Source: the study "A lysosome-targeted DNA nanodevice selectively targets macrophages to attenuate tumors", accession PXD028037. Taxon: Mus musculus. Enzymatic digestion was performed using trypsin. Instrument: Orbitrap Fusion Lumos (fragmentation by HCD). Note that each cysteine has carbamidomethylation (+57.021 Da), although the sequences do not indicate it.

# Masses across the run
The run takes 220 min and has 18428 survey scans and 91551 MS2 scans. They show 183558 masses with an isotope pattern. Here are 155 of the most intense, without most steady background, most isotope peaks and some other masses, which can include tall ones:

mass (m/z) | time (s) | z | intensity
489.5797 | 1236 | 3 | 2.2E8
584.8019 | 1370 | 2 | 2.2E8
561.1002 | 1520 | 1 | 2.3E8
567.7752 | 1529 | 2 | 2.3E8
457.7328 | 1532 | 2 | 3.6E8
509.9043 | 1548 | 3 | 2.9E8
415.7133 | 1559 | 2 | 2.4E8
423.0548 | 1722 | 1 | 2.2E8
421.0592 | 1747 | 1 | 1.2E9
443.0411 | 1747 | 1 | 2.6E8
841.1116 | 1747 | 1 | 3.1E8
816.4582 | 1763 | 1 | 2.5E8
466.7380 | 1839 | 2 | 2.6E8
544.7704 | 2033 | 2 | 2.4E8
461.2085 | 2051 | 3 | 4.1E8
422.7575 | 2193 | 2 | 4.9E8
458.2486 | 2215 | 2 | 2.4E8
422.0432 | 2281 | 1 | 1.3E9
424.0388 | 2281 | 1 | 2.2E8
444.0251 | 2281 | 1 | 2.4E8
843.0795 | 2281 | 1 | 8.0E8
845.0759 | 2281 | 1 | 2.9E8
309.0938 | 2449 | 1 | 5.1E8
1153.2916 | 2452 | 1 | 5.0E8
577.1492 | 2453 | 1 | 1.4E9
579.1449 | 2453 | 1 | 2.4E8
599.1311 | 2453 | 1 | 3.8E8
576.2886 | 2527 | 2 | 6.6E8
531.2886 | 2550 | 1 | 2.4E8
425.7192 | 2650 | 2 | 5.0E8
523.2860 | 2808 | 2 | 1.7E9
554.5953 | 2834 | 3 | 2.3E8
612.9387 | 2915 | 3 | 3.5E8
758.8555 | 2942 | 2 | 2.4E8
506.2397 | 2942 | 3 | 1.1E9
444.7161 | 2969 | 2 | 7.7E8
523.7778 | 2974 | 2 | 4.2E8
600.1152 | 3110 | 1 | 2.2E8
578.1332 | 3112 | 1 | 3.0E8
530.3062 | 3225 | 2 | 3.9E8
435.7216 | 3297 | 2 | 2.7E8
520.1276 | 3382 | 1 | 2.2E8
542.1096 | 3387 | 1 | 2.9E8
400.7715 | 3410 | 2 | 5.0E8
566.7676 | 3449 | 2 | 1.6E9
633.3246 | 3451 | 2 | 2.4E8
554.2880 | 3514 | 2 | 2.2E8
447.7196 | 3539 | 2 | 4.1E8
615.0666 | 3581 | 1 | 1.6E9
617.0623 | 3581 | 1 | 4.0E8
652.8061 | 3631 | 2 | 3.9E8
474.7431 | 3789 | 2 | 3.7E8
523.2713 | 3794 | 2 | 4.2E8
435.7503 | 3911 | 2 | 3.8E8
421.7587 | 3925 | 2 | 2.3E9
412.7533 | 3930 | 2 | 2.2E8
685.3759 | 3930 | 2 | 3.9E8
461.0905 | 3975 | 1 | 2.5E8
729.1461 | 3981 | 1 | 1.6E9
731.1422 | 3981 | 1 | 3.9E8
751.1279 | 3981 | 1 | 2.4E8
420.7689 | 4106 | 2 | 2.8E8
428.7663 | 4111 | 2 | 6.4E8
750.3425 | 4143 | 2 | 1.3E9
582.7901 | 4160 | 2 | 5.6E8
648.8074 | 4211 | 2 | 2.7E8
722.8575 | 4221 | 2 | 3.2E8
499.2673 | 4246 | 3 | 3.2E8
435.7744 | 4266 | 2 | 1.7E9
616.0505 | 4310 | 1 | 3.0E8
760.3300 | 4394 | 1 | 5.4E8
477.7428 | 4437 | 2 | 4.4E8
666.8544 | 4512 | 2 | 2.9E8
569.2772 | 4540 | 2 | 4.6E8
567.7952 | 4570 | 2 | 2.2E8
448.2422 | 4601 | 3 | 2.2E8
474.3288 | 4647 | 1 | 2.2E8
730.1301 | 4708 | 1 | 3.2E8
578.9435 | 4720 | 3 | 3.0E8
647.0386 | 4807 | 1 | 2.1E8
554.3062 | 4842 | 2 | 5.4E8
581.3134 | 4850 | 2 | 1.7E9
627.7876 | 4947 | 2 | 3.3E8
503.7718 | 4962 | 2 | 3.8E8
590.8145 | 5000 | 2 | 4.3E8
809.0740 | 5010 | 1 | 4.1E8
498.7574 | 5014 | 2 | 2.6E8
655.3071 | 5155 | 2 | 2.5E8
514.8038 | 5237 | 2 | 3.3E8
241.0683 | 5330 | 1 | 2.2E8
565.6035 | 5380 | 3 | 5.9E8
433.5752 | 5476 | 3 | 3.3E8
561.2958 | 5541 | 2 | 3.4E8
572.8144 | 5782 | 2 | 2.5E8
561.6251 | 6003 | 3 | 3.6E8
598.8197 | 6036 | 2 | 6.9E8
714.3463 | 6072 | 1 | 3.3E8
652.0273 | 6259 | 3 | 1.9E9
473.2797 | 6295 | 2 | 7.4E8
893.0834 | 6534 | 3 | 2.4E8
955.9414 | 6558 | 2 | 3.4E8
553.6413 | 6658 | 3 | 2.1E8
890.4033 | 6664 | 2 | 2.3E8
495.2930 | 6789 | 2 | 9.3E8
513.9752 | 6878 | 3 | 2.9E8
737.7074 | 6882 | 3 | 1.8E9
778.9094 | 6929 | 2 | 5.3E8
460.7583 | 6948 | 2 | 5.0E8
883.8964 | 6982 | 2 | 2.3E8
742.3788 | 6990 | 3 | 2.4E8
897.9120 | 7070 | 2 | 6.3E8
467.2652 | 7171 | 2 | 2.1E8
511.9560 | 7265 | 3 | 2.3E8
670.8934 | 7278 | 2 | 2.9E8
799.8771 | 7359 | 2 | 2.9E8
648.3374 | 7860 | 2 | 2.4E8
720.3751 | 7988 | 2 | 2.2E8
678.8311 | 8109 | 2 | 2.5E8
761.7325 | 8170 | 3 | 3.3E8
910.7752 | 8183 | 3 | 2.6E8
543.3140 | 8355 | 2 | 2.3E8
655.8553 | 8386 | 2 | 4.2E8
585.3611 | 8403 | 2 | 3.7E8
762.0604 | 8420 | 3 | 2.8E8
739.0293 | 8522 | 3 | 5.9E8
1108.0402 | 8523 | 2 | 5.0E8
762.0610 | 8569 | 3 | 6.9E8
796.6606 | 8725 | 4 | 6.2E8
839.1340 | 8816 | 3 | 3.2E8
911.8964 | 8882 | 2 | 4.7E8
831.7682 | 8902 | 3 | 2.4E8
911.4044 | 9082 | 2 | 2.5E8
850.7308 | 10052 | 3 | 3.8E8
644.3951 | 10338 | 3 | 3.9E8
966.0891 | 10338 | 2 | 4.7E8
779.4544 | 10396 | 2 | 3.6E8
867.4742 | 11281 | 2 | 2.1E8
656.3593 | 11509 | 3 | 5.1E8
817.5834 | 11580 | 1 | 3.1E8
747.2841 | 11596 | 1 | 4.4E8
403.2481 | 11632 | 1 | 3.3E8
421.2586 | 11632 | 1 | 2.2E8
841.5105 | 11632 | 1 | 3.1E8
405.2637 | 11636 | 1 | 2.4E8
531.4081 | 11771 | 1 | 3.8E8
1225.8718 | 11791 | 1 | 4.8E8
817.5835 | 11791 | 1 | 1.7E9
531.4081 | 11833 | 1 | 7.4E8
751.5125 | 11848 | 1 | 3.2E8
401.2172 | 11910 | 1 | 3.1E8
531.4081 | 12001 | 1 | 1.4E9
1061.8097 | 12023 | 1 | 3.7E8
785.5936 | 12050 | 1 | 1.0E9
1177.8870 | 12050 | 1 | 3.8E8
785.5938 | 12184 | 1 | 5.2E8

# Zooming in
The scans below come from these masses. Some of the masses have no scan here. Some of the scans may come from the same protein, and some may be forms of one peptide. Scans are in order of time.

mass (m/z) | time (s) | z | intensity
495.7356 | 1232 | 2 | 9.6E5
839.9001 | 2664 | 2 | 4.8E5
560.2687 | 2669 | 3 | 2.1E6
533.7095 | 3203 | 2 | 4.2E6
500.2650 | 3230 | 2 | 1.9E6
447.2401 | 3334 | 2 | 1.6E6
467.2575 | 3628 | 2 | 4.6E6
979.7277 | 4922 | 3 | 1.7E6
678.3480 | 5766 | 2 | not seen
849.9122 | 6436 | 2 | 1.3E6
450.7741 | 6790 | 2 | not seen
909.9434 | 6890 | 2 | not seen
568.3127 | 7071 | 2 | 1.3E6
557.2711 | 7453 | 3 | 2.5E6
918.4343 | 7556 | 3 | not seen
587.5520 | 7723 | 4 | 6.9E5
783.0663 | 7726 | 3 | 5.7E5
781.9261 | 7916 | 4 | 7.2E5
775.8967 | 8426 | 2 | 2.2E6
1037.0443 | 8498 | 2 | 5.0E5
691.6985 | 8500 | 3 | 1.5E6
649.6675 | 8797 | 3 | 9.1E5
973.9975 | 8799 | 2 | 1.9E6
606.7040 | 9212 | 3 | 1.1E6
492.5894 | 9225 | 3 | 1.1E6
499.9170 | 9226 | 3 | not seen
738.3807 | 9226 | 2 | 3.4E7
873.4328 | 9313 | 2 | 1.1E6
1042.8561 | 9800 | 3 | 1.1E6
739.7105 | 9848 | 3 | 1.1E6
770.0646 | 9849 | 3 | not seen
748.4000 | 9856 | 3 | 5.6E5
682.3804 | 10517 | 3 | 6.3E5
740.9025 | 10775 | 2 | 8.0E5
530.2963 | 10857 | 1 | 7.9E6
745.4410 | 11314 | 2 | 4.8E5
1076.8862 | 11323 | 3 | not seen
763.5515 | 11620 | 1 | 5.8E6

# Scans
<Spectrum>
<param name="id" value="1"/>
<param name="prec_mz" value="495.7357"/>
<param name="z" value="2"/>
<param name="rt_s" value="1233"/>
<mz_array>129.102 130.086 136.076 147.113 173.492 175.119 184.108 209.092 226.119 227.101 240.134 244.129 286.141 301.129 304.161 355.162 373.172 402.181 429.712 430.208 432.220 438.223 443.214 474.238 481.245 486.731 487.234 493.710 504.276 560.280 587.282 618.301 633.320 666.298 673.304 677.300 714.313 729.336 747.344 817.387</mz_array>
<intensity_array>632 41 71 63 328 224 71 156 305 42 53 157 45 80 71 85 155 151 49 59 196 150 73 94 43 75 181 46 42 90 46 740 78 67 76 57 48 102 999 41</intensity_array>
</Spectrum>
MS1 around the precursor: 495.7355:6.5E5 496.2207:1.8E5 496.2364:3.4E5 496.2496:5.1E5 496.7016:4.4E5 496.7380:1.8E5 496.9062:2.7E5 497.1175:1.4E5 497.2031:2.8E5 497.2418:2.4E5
Ion assignments:
y1	175.119
y2	304.161
y3	432.220
y4	618.301
y5	747.344
y6++	438.223
b2	244.129
b3	373.172
y5-H2O	729.336
y6-NH3++	429.712
b2-H2O	226.119
b2-NH3	227.101
b3-H2O	355.162
p-H2O++	486.731
Best hit: DKEWQER, high
Source protein: Protein NipSnap homolog 3B (Nipsnap3b, Q9CQE1)

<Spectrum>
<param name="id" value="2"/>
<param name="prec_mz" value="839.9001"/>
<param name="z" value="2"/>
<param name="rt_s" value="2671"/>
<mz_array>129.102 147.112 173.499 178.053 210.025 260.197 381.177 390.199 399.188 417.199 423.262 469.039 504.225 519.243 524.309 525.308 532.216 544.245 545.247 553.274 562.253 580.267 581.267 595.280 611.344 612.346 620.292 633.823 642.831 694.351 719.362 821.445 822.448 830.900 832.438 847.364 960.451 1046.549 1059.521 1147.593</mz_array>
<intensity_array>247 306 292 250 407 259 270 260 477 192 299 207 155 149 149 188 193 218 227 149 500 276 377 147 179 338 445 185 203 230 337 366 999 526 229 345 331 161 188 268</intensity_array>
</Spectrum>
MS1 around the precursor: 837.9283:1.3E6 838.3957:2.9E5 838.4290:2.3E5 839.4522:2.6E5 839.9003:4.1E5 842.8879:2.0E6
Ion assignments:
y1	147.112
y3	390.199
y4	519.243
y5	620.292
y6	719.362
y7	832.438
y9	1046.549
y10	1147.593
y11++	642.831
b5	532.216
b8	847.364
b9	960.451
b10	1059.521
y1-H2O	129.102
y11-H2O++	633.823
a5	504.225
p-H2O++	830.900
Best hit: YGSSHTDVIVTENEK, high
Source protein: Delta-1-pyrroline-5-carboxylate synthase (Aldh18a1, Q9Z110)

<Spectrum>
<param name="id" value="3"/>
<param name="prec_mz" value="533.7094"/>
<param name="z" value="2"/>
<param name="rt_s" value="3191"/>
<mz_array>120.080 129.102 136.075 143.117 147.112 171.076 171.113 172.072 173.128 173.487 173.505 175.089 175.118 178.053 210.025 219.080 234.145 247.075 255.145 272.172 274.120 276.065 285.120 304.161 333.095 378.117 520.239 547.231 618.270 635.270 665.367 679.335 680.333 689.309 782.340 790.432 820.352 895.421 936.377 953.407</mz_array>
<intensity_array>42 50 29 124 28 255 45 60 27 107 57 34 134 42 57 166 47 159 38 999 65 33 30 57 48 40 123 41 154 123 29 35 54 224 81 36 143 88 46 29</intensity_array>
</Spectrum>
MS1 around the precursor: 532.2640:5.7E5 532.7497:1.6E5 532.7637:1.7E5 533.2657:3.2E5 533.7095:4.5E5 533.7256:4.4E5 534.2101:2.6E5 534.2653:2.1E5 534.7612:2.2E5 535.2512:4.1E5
Ion assignments:
y1	175.118
y2	304.161
y4	520.239
y5	635.270
y7	820.352
b2	247.075
a2	219.080
Best hit: (ac)-M(ox)GQGDESER, high
Source protein: Voltage-gated potassium channel KCNC1 (Kcnc1, P15388)

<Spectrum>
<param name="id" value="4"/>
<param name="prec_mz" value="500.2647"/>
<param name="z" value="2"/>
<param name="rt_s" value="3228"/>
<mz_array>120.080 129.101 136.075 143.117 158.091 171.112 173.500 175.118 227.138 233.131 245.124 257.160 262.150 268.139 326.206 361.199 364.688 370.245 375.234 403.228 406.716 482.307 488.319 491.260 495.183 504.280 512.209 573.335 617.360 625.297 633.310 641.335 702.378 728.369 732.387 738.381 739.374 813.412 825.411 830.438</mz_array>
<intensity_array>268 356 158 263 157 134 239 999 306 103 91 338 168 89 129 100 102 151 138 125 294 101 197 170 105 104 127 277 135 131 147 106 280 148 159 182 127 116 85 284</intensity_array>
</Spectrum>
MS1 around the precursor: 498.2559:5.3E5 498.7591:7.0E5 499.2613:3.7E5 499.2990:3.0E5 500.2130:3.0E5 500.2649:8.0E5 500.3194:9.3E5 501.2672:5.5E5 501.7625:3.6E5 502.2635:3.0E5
Ion assignments:
y1	175.118
y2	262.150
y3	375.234
y4	488.319
y5	617.360
y6	732.387
b2	268.139
b4	512.209
b5	625.297
b6	738.381
b7	825.411
y1-NH3	158.091
y2-NH3	245.124
b4-NH3	495.183
p-H2O++	491.260
Best hit: (pyro)-QRDELLSR, high
Source protein: Golgi SNAP receptor complex member 2 (Gosr2, O35166)

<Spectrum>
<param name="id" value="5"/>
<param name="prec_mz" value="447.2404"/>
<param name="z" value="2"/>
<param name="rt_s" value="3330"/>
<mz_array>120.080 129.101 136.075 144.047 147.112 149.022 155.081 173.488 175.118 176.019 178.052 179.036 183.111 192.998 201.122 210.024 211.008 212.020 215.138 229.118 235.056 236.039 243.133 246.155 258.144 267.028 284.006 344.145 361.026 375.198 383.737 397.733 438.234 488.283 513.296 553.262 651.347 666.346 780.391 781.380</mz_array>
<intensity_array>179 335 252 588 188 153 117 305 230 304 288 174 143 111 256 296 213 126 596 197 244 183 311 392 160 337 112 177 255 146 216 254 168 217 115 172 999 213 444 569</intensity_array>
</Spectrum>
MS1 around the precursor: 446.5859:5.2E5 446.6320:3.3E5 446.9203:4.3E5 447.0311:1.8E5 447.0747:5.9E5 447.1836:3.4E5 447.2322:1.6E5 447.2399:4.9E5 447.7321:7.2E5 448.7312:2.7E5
Ion assignments:
y1	175.118
y2	246.155
y3	375.198
y4	488.283
y5	651.347
y6	780.391
b2	243.133
a2	215.138
p-H2O++	438.234
imm. Y	136.075
Best hit: IEYIEAR, high
Source protein: Protein BRICK1 (Brk1, Q91VR8)

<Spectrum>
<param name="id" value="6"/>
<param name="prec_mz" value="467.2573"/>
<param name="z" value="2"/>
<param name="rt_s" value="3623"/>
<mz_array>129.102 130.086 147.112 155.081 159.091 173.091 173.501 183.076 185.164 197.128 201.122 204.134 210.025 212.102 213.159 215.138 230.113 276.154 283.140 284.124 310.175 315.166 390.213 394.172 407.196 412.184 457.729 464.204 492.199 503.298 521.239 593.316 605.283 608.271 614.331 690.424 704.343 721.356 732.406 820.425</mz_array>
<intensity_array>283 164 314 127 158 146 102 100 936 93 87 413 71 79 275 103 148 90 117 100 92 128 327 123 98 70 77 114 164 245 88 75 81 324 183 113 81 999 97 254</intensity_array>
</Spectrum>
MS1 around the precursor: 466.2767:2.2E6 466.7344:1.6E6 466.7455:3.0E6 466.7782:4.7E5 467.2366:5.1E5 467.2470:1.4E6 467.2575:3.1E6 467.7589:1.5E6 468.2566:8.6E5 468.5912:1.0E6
Ion assignments:
y1	147.112
y2	276.154
y3	407.196
y4	521.239
y5	608.271
y6	721.356
y7	820.425
b2	213.159
y1-H2O	129.102
y1-NH3	130.086
a2	185.164
internal LS	201.122
internal LSN	315.166
Best hit: IVLSNMEK, high
Source protein: Inositol monophosphatase 1 (Impa1, O55023)

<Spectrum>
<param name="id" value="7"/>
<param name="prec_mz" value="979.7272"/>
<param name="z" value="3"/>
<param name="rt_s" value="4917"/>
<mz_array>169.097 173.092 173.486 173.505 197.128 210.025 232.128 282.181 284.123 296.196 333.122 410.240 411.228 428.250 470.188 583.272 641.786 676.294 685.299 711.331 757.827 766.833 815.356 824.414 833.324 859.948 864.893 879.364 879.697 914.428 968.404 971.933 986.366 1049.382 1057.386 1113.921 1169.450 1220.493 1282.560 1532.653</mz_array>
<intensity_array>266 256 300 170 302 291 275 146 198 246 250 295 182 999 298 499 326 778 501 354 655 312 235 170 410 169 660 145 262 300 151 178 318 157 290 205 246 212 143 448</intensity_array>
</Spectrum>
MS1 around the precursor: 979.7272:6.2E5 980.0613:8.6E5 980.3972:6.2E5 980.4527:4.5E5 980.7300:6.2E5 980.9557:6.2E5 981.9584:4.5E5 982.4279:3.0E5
Ion assignments:
y2	173.092
y3	333.122
y8	986.366
y14++	833.324
y17++	1057.386
y18++	1113.921
y22+++	879.364
b5	470.188
b6	583.272
b7	711.331
b8	824.414
y19-NH3++	1169.450
internal PAL	282.181
internal DPA	284.123
internal PALQ	410.240
y22+++ iso1	879.697
Best hit: GEDPALQICCQPSCTPHPVCCHCPG, fairly high
Source protein: Arylsulfatase A (Arsa, P50428)

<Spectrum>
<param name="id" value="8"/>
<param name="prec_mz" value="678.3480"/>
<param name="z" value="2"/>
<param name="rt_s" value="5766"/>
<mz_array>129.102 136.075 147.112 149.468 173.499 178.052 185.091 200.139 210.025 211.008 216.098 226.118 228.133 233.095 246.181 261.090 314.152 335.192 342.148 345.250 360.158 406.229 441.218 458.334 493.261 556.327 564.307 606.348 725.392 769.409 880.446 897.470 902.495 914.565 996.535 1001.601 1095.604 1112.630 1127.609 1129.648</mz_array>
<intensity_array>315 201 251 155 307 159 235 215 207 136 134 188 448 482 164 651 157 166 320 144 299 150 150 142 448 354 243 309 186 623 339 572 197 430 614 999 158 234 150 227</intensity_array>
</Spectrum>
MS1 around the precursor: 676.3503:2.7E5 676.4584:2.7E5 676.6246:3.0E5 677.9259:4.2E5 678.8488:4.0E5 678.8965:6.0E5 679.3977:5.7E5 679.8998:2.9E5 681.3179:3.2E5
Ion assignments:
y1	147.112
y3	335.192
y4	406.229
y5	493.261
y6	606.348
y7	769.409
y8	897.470
y9	996.535
y10	1095.604
b2	261.090
b3	360.158
y1-H2O	129.102
y8-NH3	880.446
b3-H2O	342.148
b4-H2O	441.218
a2	233.095
imm. Y	136.075
Best hit: EMVVQYISATSK, high
Source protein: Protein diaphanous homolog 2 (Diaph2, O70566)
Looks chimeric with: AGVQSGTNALLVVK, charge 2, m/z 678.90; its peaks: b3 228.133, y2 246.181, y3 345.250, y4 458.334, y9 914.565, y10 1001.601

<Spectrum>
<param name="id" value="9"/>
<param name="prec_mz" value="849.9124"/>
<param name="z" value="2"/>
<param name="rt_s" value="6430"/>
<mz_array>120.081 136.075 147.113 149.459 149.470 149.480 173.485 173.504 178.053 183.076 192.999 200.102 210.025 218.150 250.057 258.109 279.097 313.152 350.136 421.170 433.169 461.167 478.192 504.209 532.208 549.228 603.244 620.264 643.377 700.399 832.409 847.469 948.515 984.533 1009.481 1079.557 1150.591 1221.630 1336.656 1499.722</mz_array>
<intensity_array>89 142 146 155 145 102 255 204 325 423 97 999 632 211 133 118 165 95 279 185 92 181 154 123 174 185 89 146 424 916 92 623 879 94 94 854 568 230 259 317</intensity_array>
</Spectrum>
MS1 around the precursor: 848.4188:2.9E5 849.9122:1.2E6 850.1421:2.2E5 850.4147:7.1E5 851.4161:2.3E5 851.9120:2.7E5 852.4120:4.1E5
Ion assignments:
y1	147.113
y2	218.150
y6	643.377
y7	700.399
y8	847.469
y9	948.515
y10	1079.557
y11	1150.591
y12	1221.630
y13	1336.656
y14	1499.722
b2	200.102
b4	478.192
b5	549.228
b6	620.264
b2-NH3	183.076
b4-NH3	461.167
b5-NH3	532.208
b6-NH3	603.244
internal DAA	258.109
internal YD	279.097
internal PSQ	313.152
internal YDA	350.136
internal YDAA	421.170
imm. F	120.081
imm. Y	136.075
Best hit: AQYDAAMTFGPSQIAK, high
Source protein: Arylsulfatase A (Arsa, P50428)

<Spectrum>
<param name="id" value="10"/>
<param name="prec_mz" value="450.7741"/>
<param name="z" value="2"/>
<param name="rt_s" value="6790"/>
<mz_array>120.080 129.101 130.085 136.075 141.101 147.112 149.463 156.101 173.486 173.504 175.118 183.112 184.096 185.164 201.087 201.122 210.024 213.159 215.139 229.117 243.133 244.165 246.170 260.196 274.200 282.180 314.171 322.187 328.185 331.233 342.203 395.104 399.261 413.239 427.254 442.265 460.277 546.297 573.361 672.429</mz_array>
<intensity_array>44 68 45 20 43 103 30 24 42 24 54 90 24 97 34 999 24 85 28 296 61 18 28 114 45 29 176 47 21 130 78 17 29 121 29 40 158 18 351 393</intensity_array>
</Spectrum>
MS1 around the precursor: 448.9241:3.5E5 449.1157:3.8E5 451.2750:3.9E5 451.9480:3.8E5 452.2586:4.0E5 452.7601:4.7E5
Ion assignments:
y1	147.112
y2	260.196
y3	331.233
y4	460.277
y5	573.361
y6	672.429
b2	229.117
b3	328.185
y1-H2O	129.101
y1-NH3	130.085
a2	201.122
p-NH3++	442.265
internal LV-CO	185.164
internal EA	201.087
internal LV	213.159
internal IE-CO	215.139
internal IE	243.133
internal IEA	314.171
internal VIE	342.203
internal VIEA	413.239
internal IEAL	427.254
Best hit: DLVIEALK, high
Source protein: CTTNBP2 N-terminal-like protein (Cttnbp2nl, Q99LJ0)

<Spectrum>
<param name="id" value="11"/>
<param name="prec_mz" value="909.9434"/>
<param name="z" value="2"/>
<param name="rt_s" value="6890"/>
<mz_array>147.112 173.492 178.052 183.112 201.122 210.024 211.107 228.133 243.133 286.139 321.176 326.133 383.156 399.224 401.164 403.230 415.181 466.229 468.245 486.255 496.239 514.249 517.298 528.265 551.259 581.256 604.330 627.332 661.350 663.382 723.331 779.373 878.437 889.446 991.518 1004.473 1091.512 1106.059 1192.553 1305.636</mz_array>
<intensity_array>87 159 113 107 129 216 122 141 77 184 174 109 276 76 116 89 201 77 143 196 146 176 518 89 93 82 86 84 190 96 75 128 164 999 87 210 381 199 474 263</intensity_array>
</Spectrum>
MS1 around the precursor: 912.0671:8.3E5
Ion assignments:
y1	147.112
y3	321.176
y5	517.298
y6	604.330
y7	661.350
y9	889.446
y10	1004.473
y11	1091.512
y12	1192.553
y13	1305.636
b4	401.164
b5	514.249
b6	627.332
b2-H2O	211.107
b3-H2O	326.133
b4-H2O	383.156
b5-H2O	496.239
a2	201.122
a5	486.255
internal DGL	286.139
internal DGLL	399.224
Best hit: EVDGLLTSDPMGSPVSSK, high
Source protein: Ataxin-2-like protein (Atxn2l, Q7TQH0)

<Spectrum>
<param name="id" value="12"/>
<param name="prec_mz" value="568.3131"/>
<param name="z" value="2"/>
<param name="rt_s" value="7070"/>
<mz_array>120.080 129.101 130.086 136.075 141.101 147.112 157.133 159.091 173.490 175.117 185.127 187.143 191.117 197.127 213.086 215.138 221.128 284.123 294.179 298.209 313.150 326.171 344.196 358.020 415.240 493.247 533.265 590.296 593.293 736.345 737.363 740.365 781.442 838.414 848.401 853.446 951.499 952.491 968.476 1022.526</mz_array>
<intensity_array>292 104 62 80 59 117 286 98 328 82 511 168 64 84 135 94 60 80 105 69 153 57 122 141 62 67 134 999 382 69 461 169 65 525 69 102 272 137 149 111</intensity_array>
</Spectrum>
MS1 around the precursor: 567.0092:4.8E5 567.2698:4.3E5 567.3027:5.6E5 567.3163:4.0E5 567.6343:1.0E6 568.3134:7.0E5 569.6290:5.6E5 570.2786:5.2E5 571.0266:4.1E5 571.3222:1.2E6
Ion assignments:
y1	147.112
y4	493.247
y5	590.296
y6	737.363
y7	838.414
y8	951.499
y9	1022.526
b2	185.127
b3	298.209
y1-H2O	129.101
y1-NH3	130.086
a2	157.133
internal LT-CO	187.143
internal LT-H2O	197.127
internal LT	215.138
internal PSQ	313.150
imm. F	120.080
Best hit: LALTFPSQMK, high
Source protein: Protein diaphanous homolog 2 (Diaph2, O70566)

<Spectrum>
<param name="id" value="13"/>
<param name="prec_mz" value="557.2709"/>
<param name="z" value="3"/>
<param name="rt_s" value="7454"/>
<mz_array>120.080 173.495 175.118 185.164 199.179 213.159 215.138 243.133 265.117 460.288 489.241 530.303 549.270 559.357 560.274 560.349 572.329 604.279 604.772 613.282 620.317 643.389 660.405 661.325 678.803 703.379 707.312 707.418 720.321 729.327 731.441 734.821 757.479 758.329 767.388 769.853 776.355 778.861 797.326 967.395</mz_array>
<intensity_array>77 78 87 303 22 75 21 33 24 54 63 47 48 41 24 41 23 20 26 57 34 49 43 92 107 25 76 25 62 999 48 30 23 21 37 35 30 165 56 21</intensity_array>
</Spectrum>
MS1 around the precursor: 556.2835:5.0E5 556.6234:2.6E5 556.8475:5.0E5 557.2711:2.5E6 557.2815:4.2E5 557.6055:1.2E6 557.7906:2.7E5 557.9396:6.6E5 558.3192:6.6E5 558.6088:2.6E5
Ion assignments:
y1	175.118
y4	489.241
y5	560.274
y6	661.325
y10++	613.282
y11++	678.803
y12++	729.327
y13++	778.861
b2	213.159
y8-NH3	967.395
y10-H2O++	604.279
y10-NH3++	604.772
y12-H2O++	720.321
y13-H2O++	769.853
a2	185.164
Best hit: LVTMQIWDTAGQER with a sodium ion in place of a proton (+21.982 Da) (unlocalised), fairly high
Source protein: Ras-related protein Rab-7a (Rab7a, P51150)

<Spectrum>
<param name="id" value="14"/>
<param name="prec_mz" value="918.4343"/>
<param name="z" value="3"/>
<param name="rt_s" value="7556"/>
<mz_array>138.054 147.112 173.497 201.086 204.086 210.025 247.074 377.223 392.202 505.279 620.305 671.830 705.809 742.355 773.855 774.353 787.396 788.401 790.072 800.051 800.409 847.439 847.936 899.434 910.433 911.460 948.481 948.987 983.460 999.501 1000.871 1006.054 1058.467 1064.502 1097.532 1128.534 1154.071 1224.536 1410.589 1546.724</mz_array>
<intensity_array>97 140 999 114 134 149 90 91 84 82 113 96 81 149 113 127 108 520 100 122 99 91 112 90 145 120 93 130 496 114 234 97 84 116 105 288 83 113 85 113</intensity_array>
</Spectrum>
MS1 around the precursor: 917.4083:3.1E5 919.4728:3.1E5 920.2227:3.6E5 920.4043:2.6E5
Ion assignments:
y11	1224.536
y14	1546.724
y14++	773.855
y18++	983.460
y20++	1097.532
y21++	1154.071
b2	247.074
b7	788.401
y14++ iso1	774.353
Best hit: MDLSLN(deam)IPANHPPQEESCGSSLLSR, medium
Source protein: Receptor-interacting serine/threonine-protein kinase 2 (Ripk2, P58801), if the peptide is right

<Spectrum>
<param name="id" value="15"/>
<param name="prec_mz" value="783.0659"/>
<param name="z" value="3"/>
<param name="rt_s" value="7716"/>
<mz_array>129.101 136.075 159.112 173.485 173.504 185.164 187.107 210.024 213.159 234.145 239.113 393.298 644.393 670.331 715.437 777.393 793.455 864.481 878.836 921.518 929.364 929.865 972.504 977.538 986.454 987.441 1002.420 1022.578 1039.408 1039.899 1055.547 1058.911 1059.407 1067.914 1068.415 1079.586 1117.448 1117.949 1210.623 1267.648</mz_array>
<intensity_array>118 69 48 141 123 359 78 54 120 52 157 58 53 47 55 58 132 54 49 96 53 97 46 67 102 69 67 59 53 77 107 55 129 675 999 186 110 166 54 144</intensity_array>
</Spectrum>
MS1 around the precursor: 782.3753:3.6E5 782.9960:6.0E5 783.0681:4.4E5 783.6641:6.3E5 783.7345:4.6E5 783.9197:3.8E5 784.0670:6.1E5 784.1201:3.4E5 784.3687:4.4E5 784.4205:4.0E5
Ion assignments:
y2	234.145
y6	644.393
y7	715.437
y9	977.538
b2	239.113
y1-H2O	129.101
p-NH3+++	777.393
Best hit: THTMLGTEEEKLFDAPLSISK, fairly high
Source protein: WASH complex subunit 1 (Washc1, Q8VDD8)
Looks chimeric with: SVIGMGTGAGAYILTR, charge 2, m/z 783.92; its peaks: b2 187.107, y7 793.455, y9 921.518, y11 1079.586, y12 1210.623, y13 1267.648

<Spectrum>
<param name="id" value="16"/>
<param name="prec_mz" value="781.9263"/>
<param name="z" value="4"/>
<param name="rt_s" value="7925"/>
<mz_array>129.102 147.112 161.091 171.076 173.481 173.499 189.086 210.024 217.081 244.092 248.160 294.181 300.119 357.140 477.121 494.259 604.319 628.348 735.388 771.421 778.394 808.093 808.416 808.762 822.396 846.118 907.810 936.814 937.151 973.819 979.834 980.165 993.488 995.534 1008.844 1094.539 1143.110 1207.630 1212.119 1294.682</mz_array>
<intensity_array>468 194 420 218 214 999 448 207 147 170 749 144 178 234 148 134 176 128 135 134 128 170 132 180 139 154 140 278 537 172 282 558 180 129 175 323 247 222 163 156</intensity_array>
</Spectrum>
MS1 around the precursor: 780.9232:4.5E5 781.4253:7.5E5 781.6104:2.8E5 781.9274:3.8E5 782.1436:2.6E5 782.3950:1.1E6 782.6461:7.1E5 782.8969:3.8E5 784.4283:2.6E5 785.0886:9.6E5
Ion assignments: nothing assigned
Best hit: none found

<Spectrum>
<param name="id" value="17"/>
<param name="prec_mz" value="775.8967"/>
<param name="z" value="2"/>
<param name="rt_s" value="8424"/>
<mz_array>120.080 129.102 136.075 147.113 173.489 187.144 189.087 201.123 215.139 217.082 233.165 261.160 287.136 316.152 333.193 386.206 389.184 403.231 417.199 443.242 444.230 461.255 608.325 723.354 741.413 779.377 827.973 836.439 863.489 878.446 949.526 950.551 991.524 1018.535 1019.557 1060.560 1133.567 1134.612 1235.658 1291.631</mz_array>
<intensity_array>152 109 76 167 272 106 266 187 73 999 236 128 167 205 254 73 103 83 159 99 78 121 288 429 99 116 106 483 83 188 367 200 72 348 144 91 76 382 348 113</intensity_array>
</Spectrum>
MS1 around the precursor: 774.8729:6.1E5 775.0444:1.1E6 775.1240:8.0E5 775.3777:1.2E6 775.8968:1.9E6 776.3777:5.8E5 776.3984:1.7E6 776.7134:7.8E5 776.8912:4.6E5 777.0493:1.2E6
Ion assignments:
y1	147.113
y2	333.193
y3	461.255
y4	608.325
y5	723.354
y6	836.439
y7	949.526
y9	1134.612
y10	1235.658
b2	217.082
b3	316.152
b4	417.199
y1-H2O	129.102
y3-H2O	443.242
y3-NH3	444.230
y8-NH3	1060.560
a2	189.087
internal VT	201.123
internal TGQ	287.136
internal VTGQ	386.206
imm. F	120.080
Best hit: SEVTGQLIDFQWK, high
Source protein: COMM domain-containing protein 6 (Commd6, Q3V4B5)

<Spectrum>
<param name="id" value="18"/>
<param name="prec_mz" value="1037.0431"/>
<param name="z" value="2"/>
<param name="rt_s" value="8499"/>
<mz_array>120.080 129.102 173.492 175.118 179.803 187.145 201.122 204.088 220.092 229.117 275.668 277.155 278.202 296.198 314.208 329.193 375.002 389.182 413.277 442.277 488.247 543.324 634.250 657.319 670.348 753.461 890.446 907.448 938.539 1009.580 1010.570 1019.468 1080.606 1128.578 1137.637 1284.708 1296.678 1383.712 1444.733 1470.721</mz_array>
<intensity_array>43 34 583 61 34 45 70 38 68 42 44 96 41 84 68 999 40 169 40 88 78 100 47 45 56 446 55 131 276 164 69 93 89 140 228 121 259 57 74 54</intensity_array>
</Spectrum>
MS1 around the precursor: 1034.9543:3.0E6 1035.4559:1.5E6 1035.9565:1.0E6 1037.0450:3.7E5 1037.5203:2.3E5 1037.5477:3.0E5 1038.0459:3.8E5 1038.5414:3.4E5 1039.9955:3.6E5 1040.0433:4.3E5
Ion assignments:
y1	175.118
y3	329.193
y4	442.277
y5	543.324
y7	753.461
y9	938.539
y10	1009.580
y11	1080.606
y12	1137.637
y13	1284.708
y14	1444.733
b2	201.122
b3	314.208
b4	413.277
b3-H2O	296.198
internal VE	229.117
imm. F	120.080
Best hit: ISIVESCFGAAGQPLTIPGR, high
Source protein: Pleckstrin homology domain-containing family F member 2 (Plekhf2, Q91WB4)

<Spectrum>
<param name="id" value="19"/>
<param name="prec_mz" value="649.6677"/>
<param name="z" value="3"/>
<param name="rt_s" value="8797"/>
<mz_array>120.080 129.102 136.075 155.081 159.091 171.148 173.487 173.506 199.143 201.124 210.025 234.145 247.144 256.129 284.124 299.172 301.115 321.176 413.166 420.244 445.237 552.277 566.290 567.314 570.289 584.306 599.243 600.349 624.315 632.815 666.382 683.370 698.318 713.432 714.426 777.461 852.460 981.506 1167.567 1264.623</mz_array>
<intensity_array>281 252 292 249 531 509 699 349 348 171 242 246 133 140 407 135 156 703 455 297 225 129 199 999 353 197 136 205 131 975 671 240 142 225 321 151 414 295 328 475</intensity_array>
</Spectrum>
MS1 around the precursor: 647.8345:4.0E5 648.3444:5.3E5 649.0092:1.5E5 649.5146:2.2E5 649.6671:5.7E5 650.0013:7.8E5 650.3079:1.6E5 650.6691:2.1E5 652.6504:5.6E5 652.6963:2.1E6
Ion assignments:
y2	234.145
y3	321.176
y4	420.244
y5	567.314
y6	666.382
y7	852.460
y8	981.506
y10	1167.567
y11	1264.623
y11++	632.815
b2	199.143
b7	570.289
b8	683.370
y1-H2O	129.102
b7-H2O	552.277
a2	171.148
internal PG	155.081
internal VF	247.144
internal PGE	284.124
internal GAGL	299.172
internal DGAG	301.115
internal PGEE	413.166
internal PGEEW	599.243
internal PGEEWV	698.318
imm. F	120.080
imm. W	159.091
Best hit: VVADGAGLPGEEWVFVSSK, high
Source protein: GDP-L-fucose synthase (Gfus, P23591)

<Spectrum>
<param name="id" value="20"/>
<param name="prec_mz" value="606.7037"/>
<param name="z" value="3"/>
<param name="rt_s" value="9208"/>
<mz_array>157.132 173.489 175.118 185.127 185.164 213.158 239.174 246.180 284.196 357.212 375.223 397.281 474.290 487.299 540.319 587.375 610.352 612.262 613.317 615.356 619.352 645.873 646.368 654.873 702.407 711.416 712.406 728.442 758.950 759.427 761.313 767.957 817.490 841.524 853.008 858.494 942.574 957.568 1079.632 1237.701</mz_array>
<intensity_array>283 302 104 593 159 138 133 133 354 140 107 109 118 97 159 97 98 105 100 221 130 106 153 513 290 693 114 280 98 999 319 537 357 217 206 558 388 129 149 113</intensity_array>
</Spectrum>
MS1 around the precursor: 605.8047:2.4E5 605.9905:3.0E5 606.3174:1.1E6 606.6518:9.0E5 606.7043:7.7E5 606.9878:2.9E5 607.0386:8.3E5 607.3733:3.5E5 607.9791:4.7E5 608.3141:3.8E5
Ion assignments:
y1	175.118
y4	487.299
y5	615.356
y6	728.442
y7	841.524
y8	942.574
y9	1079.632
y9++	540.319
y11	1237.701
y11++	619.352
y12++	654.873
y13++	711.416
y14++	767.957
y15++	817.490
y16++	853.008
b2	185.127
b3	284.196
b4	397.281
y11-H2O++	610.352
y12-H2O++	645.873
y13-H2O++	702.407
y14-H2O++	758.950
a2	157.132
internal VL-CO	185.164
internal VL	213.158
Best hit: LAVLLAGTHTLLQQALR, high
Source protein: COMM domain-containing protein 5 (Commd5, Q8R395)
Looks chimeric with: MSINAEDVVVGDLVEVK, charge 3, m/z 606.32; its peaks: y2 246.180, y3 375.223, y4 474.290, y5 587.375, y7 759.427, b7 761.313, y8 858.494

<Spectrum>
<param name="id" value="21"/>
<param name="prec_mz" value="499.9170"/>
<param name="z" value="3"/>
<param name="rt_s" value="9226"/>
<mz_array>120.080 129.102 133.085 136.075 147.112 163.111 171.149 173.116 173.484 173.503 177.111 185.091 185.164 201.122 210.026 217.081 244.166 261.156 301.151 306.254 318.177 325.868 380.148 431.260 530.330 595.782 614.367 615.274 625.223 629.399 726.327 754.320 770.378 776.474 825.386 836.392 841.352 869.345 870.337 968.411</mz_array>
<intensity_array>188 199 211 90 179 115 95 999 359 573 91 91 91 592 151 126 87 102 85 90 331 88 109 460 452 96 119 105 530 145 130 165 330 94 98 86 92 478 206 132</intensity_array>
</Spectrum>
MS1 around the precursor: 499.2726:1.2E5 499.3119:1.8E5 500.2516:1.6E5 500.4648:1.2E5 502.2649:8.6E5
Ion assignments:
y1	147.112
y2	261.156
y3	318.177
y4	431.260
y5	530.330
y6	629.399
y7	776.474
b5	625.223
b7	869.345
b8	968.411
y1-H2O	129.102
y3-NH3	301.151
a7	841.352
imm. F	120.080
Best hit: DPENFPFVVLGNK, carrying a sodium ion in place of a proton (+21.982 Da) at an undetermined site, fairly high
Source protein: Ras-related protein Rab-7a (Rab7a, P51150)

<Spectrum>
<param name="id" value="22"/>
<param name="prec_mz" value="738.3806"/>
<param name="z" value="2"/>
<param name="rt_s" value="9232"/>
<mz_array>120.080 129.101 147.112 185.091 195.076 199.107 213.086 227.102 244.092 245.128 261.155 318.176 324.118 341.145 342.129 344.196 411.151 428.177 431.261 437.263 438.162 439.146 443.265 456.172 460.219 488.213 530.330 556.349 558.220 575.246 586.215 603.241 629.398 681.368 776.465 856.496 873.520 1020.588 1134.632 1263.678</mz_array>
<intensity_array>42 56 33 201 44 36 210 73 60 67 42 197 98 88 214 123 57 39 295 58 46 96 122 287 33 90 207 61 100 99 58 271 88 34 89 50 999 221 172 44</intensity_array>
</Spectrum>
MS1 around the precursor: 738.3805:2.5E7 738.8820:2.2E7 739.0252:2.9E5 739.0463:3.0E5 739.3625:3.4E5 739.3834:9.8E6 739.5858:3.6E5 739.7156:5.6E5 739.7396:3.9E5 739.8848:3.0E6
Relative to scan 21, the neutral mass is about 21.98 Da lighter. Shared peaks include that scan's y1, y2, y3, y4, y5, y6 and y7. Moved by the same mass: scan 21's b5 to 603.241.
Ion assignments:
y1	147.112
y2	261.155
y3	318.176
y4	431.261
y5	530.330
y6	629.398
y7	776.465
y8	873.520
y8++	437.263
y9	1020.588
y10	1134.632
y11	1263.678
b2	213.086
b3	342.129
b4	456.172
b5	603.241
y1-H2O	129.101
y8-NH3	856.496
b2-H2O	195.076
b3-H2O	324.118
b4-H2O	438.162
b4-NH3	439.146
b5-NH3	586.215
a2	185.091
a4	428.177
a5	575.246
internal PE-CO	199.107
internal PE	227.102
internal EN	244.092
internal FP	245.128
internal PEN	341.145
internal PFV	344.196
internal PFVV	443.265
internal PENF	488.213
internal PFVVL	556.349
imm. F	120.080
Best hit: DPENFPFVVLGNK, high
Source protein: Ras-related protein Rab-7a (Rab7a, P51150)

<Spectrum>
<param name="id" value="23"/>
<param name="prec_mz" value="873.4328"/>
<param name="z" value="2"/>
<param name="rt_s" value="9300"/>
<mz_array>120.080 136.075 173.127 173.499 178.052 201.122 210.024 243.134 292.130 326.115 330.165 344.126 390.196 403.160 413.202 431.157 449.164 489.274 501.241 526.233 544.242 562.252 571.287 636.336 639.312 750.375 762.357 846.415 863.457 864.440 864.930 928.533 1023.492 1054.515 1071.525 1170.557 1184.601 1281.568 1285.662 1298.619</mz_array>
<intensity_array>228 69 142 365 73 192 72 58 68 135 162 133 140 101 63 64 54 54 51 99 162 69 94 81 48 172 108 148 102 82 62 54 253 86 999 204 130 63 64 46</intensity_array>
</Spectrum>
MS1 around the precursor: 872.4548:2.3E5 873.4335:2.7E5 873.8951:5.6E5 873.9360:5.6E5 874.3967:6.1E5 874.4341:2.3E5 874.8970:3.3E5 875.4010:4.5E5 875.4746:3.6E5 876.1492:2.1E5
Ion assignments:
y4	571.287
y6	846.415
y8	1071.525
y9	1184.601
y10	1285.662
b2	201.122
b3	330.165
b5	562.252
y8-NH3	1054.515
b5-H2O	544.242
a2	173.127
p-H2O++	864.440
p-NH3++	864.930
internal IE	243.134
internal PQFQ	501.241
internal PQFQNF	762.357
imm. F	120.080
imm. Y	136.075
Best hit: SIEMTIPQFQNFYK, high
Source protein: COMM domain-containing protein 6 (Commd6, Q3V4B5)

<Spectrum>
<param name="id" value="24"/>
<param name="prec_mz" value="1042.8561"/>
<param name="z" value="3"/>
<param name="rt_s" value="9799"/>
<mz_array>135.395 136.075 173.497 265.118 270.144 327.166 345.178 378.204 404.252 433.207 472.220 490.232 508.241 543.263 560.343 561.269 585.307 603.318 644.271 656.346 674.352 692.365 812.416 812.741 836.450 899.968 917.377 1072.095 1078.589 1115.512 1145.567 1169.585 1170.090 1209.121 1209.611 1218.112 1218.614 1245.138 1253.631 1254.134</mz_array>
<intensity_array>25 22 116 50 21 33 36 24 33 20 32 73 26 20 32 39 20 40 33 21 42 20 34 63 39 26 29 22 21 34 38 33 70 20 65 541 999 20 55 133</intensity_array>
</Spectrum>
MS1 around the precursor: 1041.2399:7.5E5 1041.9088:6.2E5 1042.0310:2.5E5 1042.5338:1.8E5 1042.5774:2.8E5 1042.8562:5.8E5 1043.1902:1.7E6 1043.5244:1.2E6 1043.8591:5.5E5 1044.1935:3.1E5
Ion assignments:
y3	404.252
y5	560.343
y7	836.450
y9	1078.589
y21++	1169.585
y22++	1218.112
y23++	1253.631
b4	345.178
b5	508.241
b7	692.365
y22-H2O++	1209.121
y22-NH3++	1209.611
b4-H2O	327.166
b5-H2O	490.232
b6-H2O	603.318
b7-H2O	674.352
internal TYI	378.204
internal FEGV	433.207
internal PPGNYD	644.271
imm. Y	136.075
y21++ iso1	1170.090
y22++ iso1	1218.614
y23++ iso1	1254.134
Best hit: GSVTYIAPPGNYDASDVVLELEFEGVKEK, fairly high
Source protein: V-type proton ATPase catalytic subunit A (Atp6v1a, P50516)

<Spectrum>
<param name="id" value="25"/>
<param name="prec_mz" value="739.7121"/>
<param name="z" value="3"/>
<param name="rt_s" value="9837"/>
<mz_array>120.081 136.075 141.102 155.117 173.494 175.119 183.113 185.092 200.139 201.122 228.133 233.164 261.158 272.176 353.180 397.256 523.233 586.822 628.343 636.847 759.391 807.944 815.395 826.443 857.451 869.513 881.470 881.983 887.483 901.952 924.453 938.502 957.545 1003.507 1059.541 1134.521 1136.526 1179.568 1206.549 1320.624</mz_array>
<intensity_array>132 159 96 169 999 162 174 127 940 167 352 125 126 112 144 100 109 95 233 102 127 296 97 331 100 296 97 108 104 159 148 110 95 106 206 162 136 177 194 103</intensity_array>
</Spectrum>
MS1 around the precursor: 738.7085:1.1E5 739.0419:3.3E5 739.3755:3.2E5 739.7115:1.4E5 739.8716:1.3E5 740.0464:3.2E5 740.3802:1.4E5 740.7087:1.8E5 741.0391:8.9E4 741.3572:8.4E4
Ion assignments:
y1	175.119
y6	759.391
y7	887.483
y9	1059.541
y10++	586.822
y14++	807.944
y15++	881.470
y16++	938.502
a2	185.092
imm. F	120.081
Best hit: DPENFPFVVLGN(deam)KIDLENR, fairly high
Source protein: Ras-related protein Rab-7a (Rab7a, P51150)

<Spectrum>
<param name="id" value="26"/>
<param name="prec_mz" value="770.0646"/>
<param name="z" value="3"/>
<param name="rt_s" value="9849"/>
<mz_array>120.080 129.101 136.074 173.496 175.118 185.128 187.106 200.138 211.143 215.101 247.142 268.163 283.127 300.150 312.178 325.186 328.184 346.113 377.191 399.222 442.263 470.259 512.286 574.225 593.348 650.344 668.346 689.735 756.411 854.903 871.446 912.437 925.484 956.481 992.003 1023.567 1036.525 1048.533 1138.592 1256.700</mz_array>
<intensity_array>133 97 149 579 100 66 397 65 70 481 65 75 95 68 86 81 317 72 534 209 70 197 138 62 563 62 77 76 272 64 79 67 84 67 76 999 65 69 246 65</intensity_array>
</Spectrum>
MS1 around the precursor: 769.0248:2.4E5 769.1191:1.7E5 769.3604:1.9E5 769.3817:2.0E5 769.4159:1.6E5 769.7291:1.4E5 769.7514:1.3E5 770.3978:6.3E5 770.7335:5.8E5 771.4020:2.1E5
Ion assignments:
y1	175.118
y2	312.178
y5	593.348
y6	756.411
y9	1023.567
y9++	512.286
y10	1138.592
b2	215.101
b3	328.184
b4	399.222
b5	470.259
y15-NH3++	854.903
a2	187.106
a5	442.263
internal LA	185.128
internal PGL	268.163
internal CAN	346.113
imm. Y	136.074
Best hit: DVLAALECANIDPGLYPAIHR, high
Source protein: Ankyrin repeat and LEM domain-containing protein 2 (Ankle2, Q6P1H6)

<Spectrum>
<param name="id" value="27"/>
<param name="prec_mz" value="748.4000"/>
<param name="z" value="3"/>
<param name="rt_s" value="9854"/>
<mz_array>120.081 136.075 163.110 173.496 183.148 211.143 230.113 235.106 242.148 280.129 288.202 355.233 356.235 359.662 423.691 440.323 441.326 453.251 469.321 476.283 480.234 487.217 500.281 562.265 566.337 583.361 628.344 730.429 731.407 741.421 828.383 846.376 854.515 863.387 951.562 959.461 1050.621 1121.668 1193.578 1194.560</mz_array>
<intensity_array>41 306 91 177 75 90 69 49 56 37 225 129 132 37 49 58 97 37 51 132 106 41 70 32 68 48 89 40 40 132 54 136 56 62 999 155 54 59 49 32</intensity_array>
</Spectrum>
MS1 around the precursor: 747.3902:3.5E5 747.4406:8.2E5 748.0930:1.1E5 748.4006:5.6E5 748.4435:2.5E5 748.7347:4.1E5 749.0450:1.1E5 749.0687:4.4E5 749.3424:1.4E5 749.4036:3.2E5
Ion assignments:
y2	288.202
y4	500.281
y5	628.344
y6	741.421
y7	854.515
y8	951.562
y8++	476.283
y9	1050.621
y10	1121.668
b2	230.113
b8	846.376
b9	959.461
b11	1193.578
internal PL-CO	183.148
internal PL	211.143
internal YA	235.106
internal QL	242.148
internal LIQ	355.233
imm. Y	136.075
Best hit: TQCSLAGQLYAVPLIQPDLR, high
Source protein: WASH complex subunit 1 (Washc1, Q8VDD8)

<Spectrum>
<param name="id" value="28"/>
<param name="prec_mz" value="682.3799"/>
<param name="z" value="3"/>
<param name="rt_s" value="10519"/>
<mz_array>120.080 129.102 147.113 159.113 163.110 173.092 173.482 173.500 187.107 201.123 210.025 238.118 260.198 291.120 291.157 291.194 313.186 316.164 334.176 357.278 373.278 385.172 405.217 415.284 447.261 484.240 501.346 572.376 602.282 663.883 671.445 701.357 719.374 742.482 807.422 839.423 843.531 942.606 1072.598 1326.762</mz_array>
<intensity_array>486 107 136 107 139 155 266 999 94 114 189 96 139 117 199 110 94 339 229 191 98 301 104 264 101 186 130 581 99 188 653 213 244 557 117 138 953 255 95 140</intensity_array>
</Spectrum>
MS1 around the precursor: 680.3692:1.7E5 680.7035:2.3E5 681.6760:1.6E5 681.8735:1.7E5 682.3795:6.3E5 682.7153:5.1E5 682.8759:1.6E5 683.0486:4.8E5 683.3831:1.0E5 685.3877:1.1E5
Ion assignments:
y1	147.113
y2	260.198
y3	373.278
y4	501.346
y5	572.376
y6	671.445
y7	742.482
y8	843.531
y9	942.606
y13	1326.762
y13++	663.883
b2	187.107
b3	334.176
b4	447.261
b7	719.374
y1-H2O	129.102
b3-H2O	316.164
b7-H2O	701.357
a2	159.113
internal TA	173.092
internal VT	201.123
internal AQL	313.186
internal PSAE	385.172
internal SFLG	405.217
internal PSAEV	484.240
imm. F	120.080
Best hit: VSFLGSQPSAEVTAVAQLLK, high
Source protein: COMM domain-containing protein 5 (Commd5, Q8R395)

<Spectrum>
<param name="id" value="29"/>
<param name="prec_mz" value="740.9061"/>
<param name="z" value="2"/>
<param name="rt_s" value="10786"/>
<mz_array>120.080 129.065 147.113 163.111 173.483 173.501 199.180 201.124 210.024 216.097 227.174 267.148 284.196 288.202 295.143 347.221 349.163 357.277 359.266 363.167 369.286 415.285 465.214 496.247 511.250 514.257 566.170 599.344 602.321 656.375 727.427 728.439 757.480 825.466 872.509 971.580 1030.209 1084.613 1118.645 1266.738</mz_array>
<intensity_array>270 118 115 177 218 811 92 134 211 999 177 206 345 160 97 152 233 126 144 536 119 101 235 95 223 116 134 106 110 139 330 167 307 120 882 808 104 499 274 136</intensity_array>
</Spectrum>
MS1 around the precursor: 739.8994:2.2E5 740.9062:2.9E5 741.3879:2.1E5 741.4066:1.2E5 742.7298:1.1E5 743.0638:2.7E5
Ion assignments:
y1	147.113
y3	359.266
y7	757.480
y8	872.509
y9	971.580
y10	1118.645
b2	216.097
b3	363.167
internal LL-CO	199.180
internal LL	227.174
internal FF-CO	267.148
internal GLL	284.196
internal FF	295.143
imm. F	120.080
Best hit: TNFFVN(deam)GLLDLVK, high
Source protein: E3 ubiquitin-protein ligase TRIM56 (Trim56, Q80VI1)

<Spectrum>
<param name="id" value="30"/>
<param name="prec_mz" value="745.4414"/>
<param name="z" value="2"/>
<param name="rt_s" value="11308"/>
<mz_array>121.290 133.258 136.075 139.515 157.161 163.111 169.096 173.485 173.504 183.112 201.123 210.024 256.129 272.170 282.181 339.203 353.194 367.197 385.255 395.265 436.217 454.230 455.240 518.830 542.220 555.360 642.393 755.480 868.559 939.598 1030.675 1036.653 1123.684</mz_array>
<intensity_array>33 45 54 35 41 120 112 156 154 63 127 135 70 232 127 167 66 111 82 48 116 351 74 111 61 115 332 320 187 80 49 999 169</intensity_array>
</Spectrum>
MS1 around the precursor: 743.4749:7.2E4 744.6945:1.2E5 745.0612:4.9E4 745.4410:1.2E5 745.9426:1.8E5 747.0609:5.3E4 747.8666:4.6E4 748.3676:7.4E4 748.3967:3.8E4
Ion assignments:
y2	272.170
y3	385.255
y5	555.360
y6	642.393
y7	755.480
y8	868.559
y9	939.598
y10	1036.653
y10++	518.830
y11	1123.684
b4	367.197
b5	454.230
b5-H2O	436.217
a4	339.203
internal PA	169.096
internal LS-H2O	183.112
internal LS	201.123
internal SPA	256.129
internal PAL	282.181
internal PALL	395.265
Best hit: (pyro)-QAALSPALLSGLLPR, high
Source protein: DENN domain-containing protein 1A (Dennd1a, Q8K382)

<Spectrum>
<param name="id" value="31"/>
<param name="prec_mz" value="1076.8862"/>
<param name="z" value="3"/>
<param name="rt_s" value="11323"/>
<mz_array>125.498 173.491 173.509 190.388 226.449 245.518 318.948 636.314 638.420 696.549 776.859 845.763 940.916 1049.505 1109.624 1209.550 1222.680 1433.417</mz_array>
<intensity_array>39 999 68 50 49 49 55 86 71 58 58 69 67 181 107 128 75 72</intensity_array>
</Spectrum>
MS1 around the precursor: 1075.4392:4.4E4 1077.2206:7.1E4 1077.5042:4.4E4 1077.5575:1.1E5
Ion assignments:
y6	636.314
y11	1049.505
y12	1209.550
b6	638.420
b10	1109.624
b11	1222.680
Best hit: IIAQVLEDNLLPGAICSLVCGGADIGTTMAR, low
Source protein: Alpha-aminoadipic semialdehyde dehydrogenase (Aldh7a1, Q9DBF1), if the peptide is right

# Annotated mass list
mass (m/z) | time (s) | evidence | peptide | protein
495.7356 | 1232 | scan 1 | DKEWQER | Nipsnap3b
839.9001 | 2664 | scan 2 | YGSSHTDVIVTENEK | Aldh18a1
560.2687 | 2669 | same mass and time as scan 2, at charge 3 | YGSSHTDVIVTENEK | Aldh18a1
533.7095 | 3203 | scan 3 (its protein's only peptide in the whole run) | (ac)-M(ox)GQGDESER | Kcnc1 (rests on one peptide)
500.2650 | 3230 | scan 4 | (pyro)-QRDELLSR | Gosr2
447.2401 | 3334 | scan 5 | IEYIEAR | Brk1
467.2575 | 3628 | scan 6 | IVLSNMEK | Impa1
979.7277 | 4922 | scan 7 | GEDPALQICCQPSCTPHPVCCHCPG | Arsa
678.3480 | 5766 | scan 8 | EMVVQYISATSK | Diaph2
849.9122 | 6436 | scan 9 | AQYDAAMTFGPSQIAK | Arsa
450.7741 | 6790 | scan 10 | DLVIEALK | Cttnbp2nl
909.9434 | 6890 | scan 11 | EVDGLLTSDPMGSPVSSK | Atxn2l
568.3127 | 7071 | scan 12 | LALTFPSQMK | Diaph2
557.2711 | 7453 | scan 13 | LVTMQIWDTAGQER plus a sodium ion in place of a proton (+21.982 Da), site not determined | Rab7a
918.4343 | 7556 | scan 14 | MDLSLN(deam)IPANHPPQEESCGSSLLSR (uncertain) | Ripk2, if the peptide is right
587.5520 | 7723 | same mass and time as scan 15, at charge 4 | THTMLGTEEEKLFDAPLSISK | Washc1
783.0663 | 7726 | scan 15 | THTMLGTEEEKLFDAPLSISK | Washc1
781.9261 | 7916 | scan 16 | unlabelled | -
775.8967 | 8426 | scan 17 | SEVTGQLIDFQWK | Commd6
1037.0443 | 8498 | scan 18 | ISIVESCFGAAGQPLTIPGR | Plekhf2
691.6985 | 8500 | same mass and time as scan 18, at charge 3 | ISIVESCFGAAGQPLTIPGR | Plekhf2
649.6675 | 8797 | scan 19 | VVADGAGLPGEEWVFVSSK | Gfus
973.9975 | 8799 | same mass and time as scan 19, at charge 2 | VVADGAGLPGEEWVFVSSK | Gfus
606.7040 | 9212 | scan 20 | LAVLLAGTHTLLQQALR | Commd5
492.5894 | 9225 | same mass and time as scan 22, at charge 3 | DPENFPFVVLGNK | Rab7a
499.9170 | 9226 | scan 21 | DPENFPFVVLGNK, carrying a sodium ion in place of a proton (+21.982 Da) at an undetermined site | Rab7a
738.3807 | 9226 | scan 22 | DPENFPFVVLGNK | Rab7a
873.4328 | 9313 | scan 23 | SIEMTIPQFQNFYK | Commd6
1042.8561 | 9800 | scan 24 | GSVTYIAPPGNYDASDVVLELEFEGVKEK | Atp6v1a
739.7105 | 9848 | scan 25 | DPENFPFVVLGN(deam)KIDLENR | Rab7a
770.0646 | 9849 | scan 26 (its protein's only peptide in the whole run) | DVLAALECANIDPGLYPAIHR | Ankle2 (rests on one peptide)
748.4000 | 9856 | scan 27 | TQCSLAGQLYAVPLIQPDLR | Washc1
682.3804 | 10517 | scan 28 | VSFLGSQPSAEVTAVAQLLK | Commd5
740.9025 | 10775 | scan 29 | TNFFVN(deam)GLLDLVK | Trim56
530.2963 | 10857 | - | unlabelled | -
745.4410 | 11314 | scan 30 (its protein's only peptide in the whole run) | (pyro)-QAALSPALLSGLLPR | Dennd1a (rests on one peptide)
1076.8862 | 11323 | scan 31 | IIAQVLEDNLLPGAICSLVCGGADIGTTMAR (uncertain) | Aldh7a1, if the peptide is right
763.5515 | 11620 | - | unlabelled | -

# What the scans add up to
- Scans 7 and 9: 2 peptides of Arylsulfatase A (Arsa, P50428). These scans cover residues 463-503 of its 506 residues.
- Scans 8 and 12: 2 peptides of Protein diaphanous homolog 2 (Diaph2, O70566). These scans cover residues 129-140 and 671-680 of its 1098 residues.
- Scans 13, 21, 22 and 25: 3 peptides of Ras-related protein Rab-7a (Rab7a, P51150). These scans cover residues 56-69 and 114-132 of its 207 residues.
- Scans 15 and 27: 2 peptides of WASH complex subunit 1 (Washc1, Q8VDD8). These scans cover residues 6-25 and 199-219 of its 475 residues.
- Scans 17 and 23: 2 peptides of COMM domain-containing protein 6 (Commd6, Q3V4B5). These scans cover residues 15-27 and 62-75 of its 87 residues.
- Scans 20 and 28: 2 peptides of COMM domain-containing protein 5 (Commd5, Q8R395). These scans cover residues 22-41 and 82-98 of its 224 residues.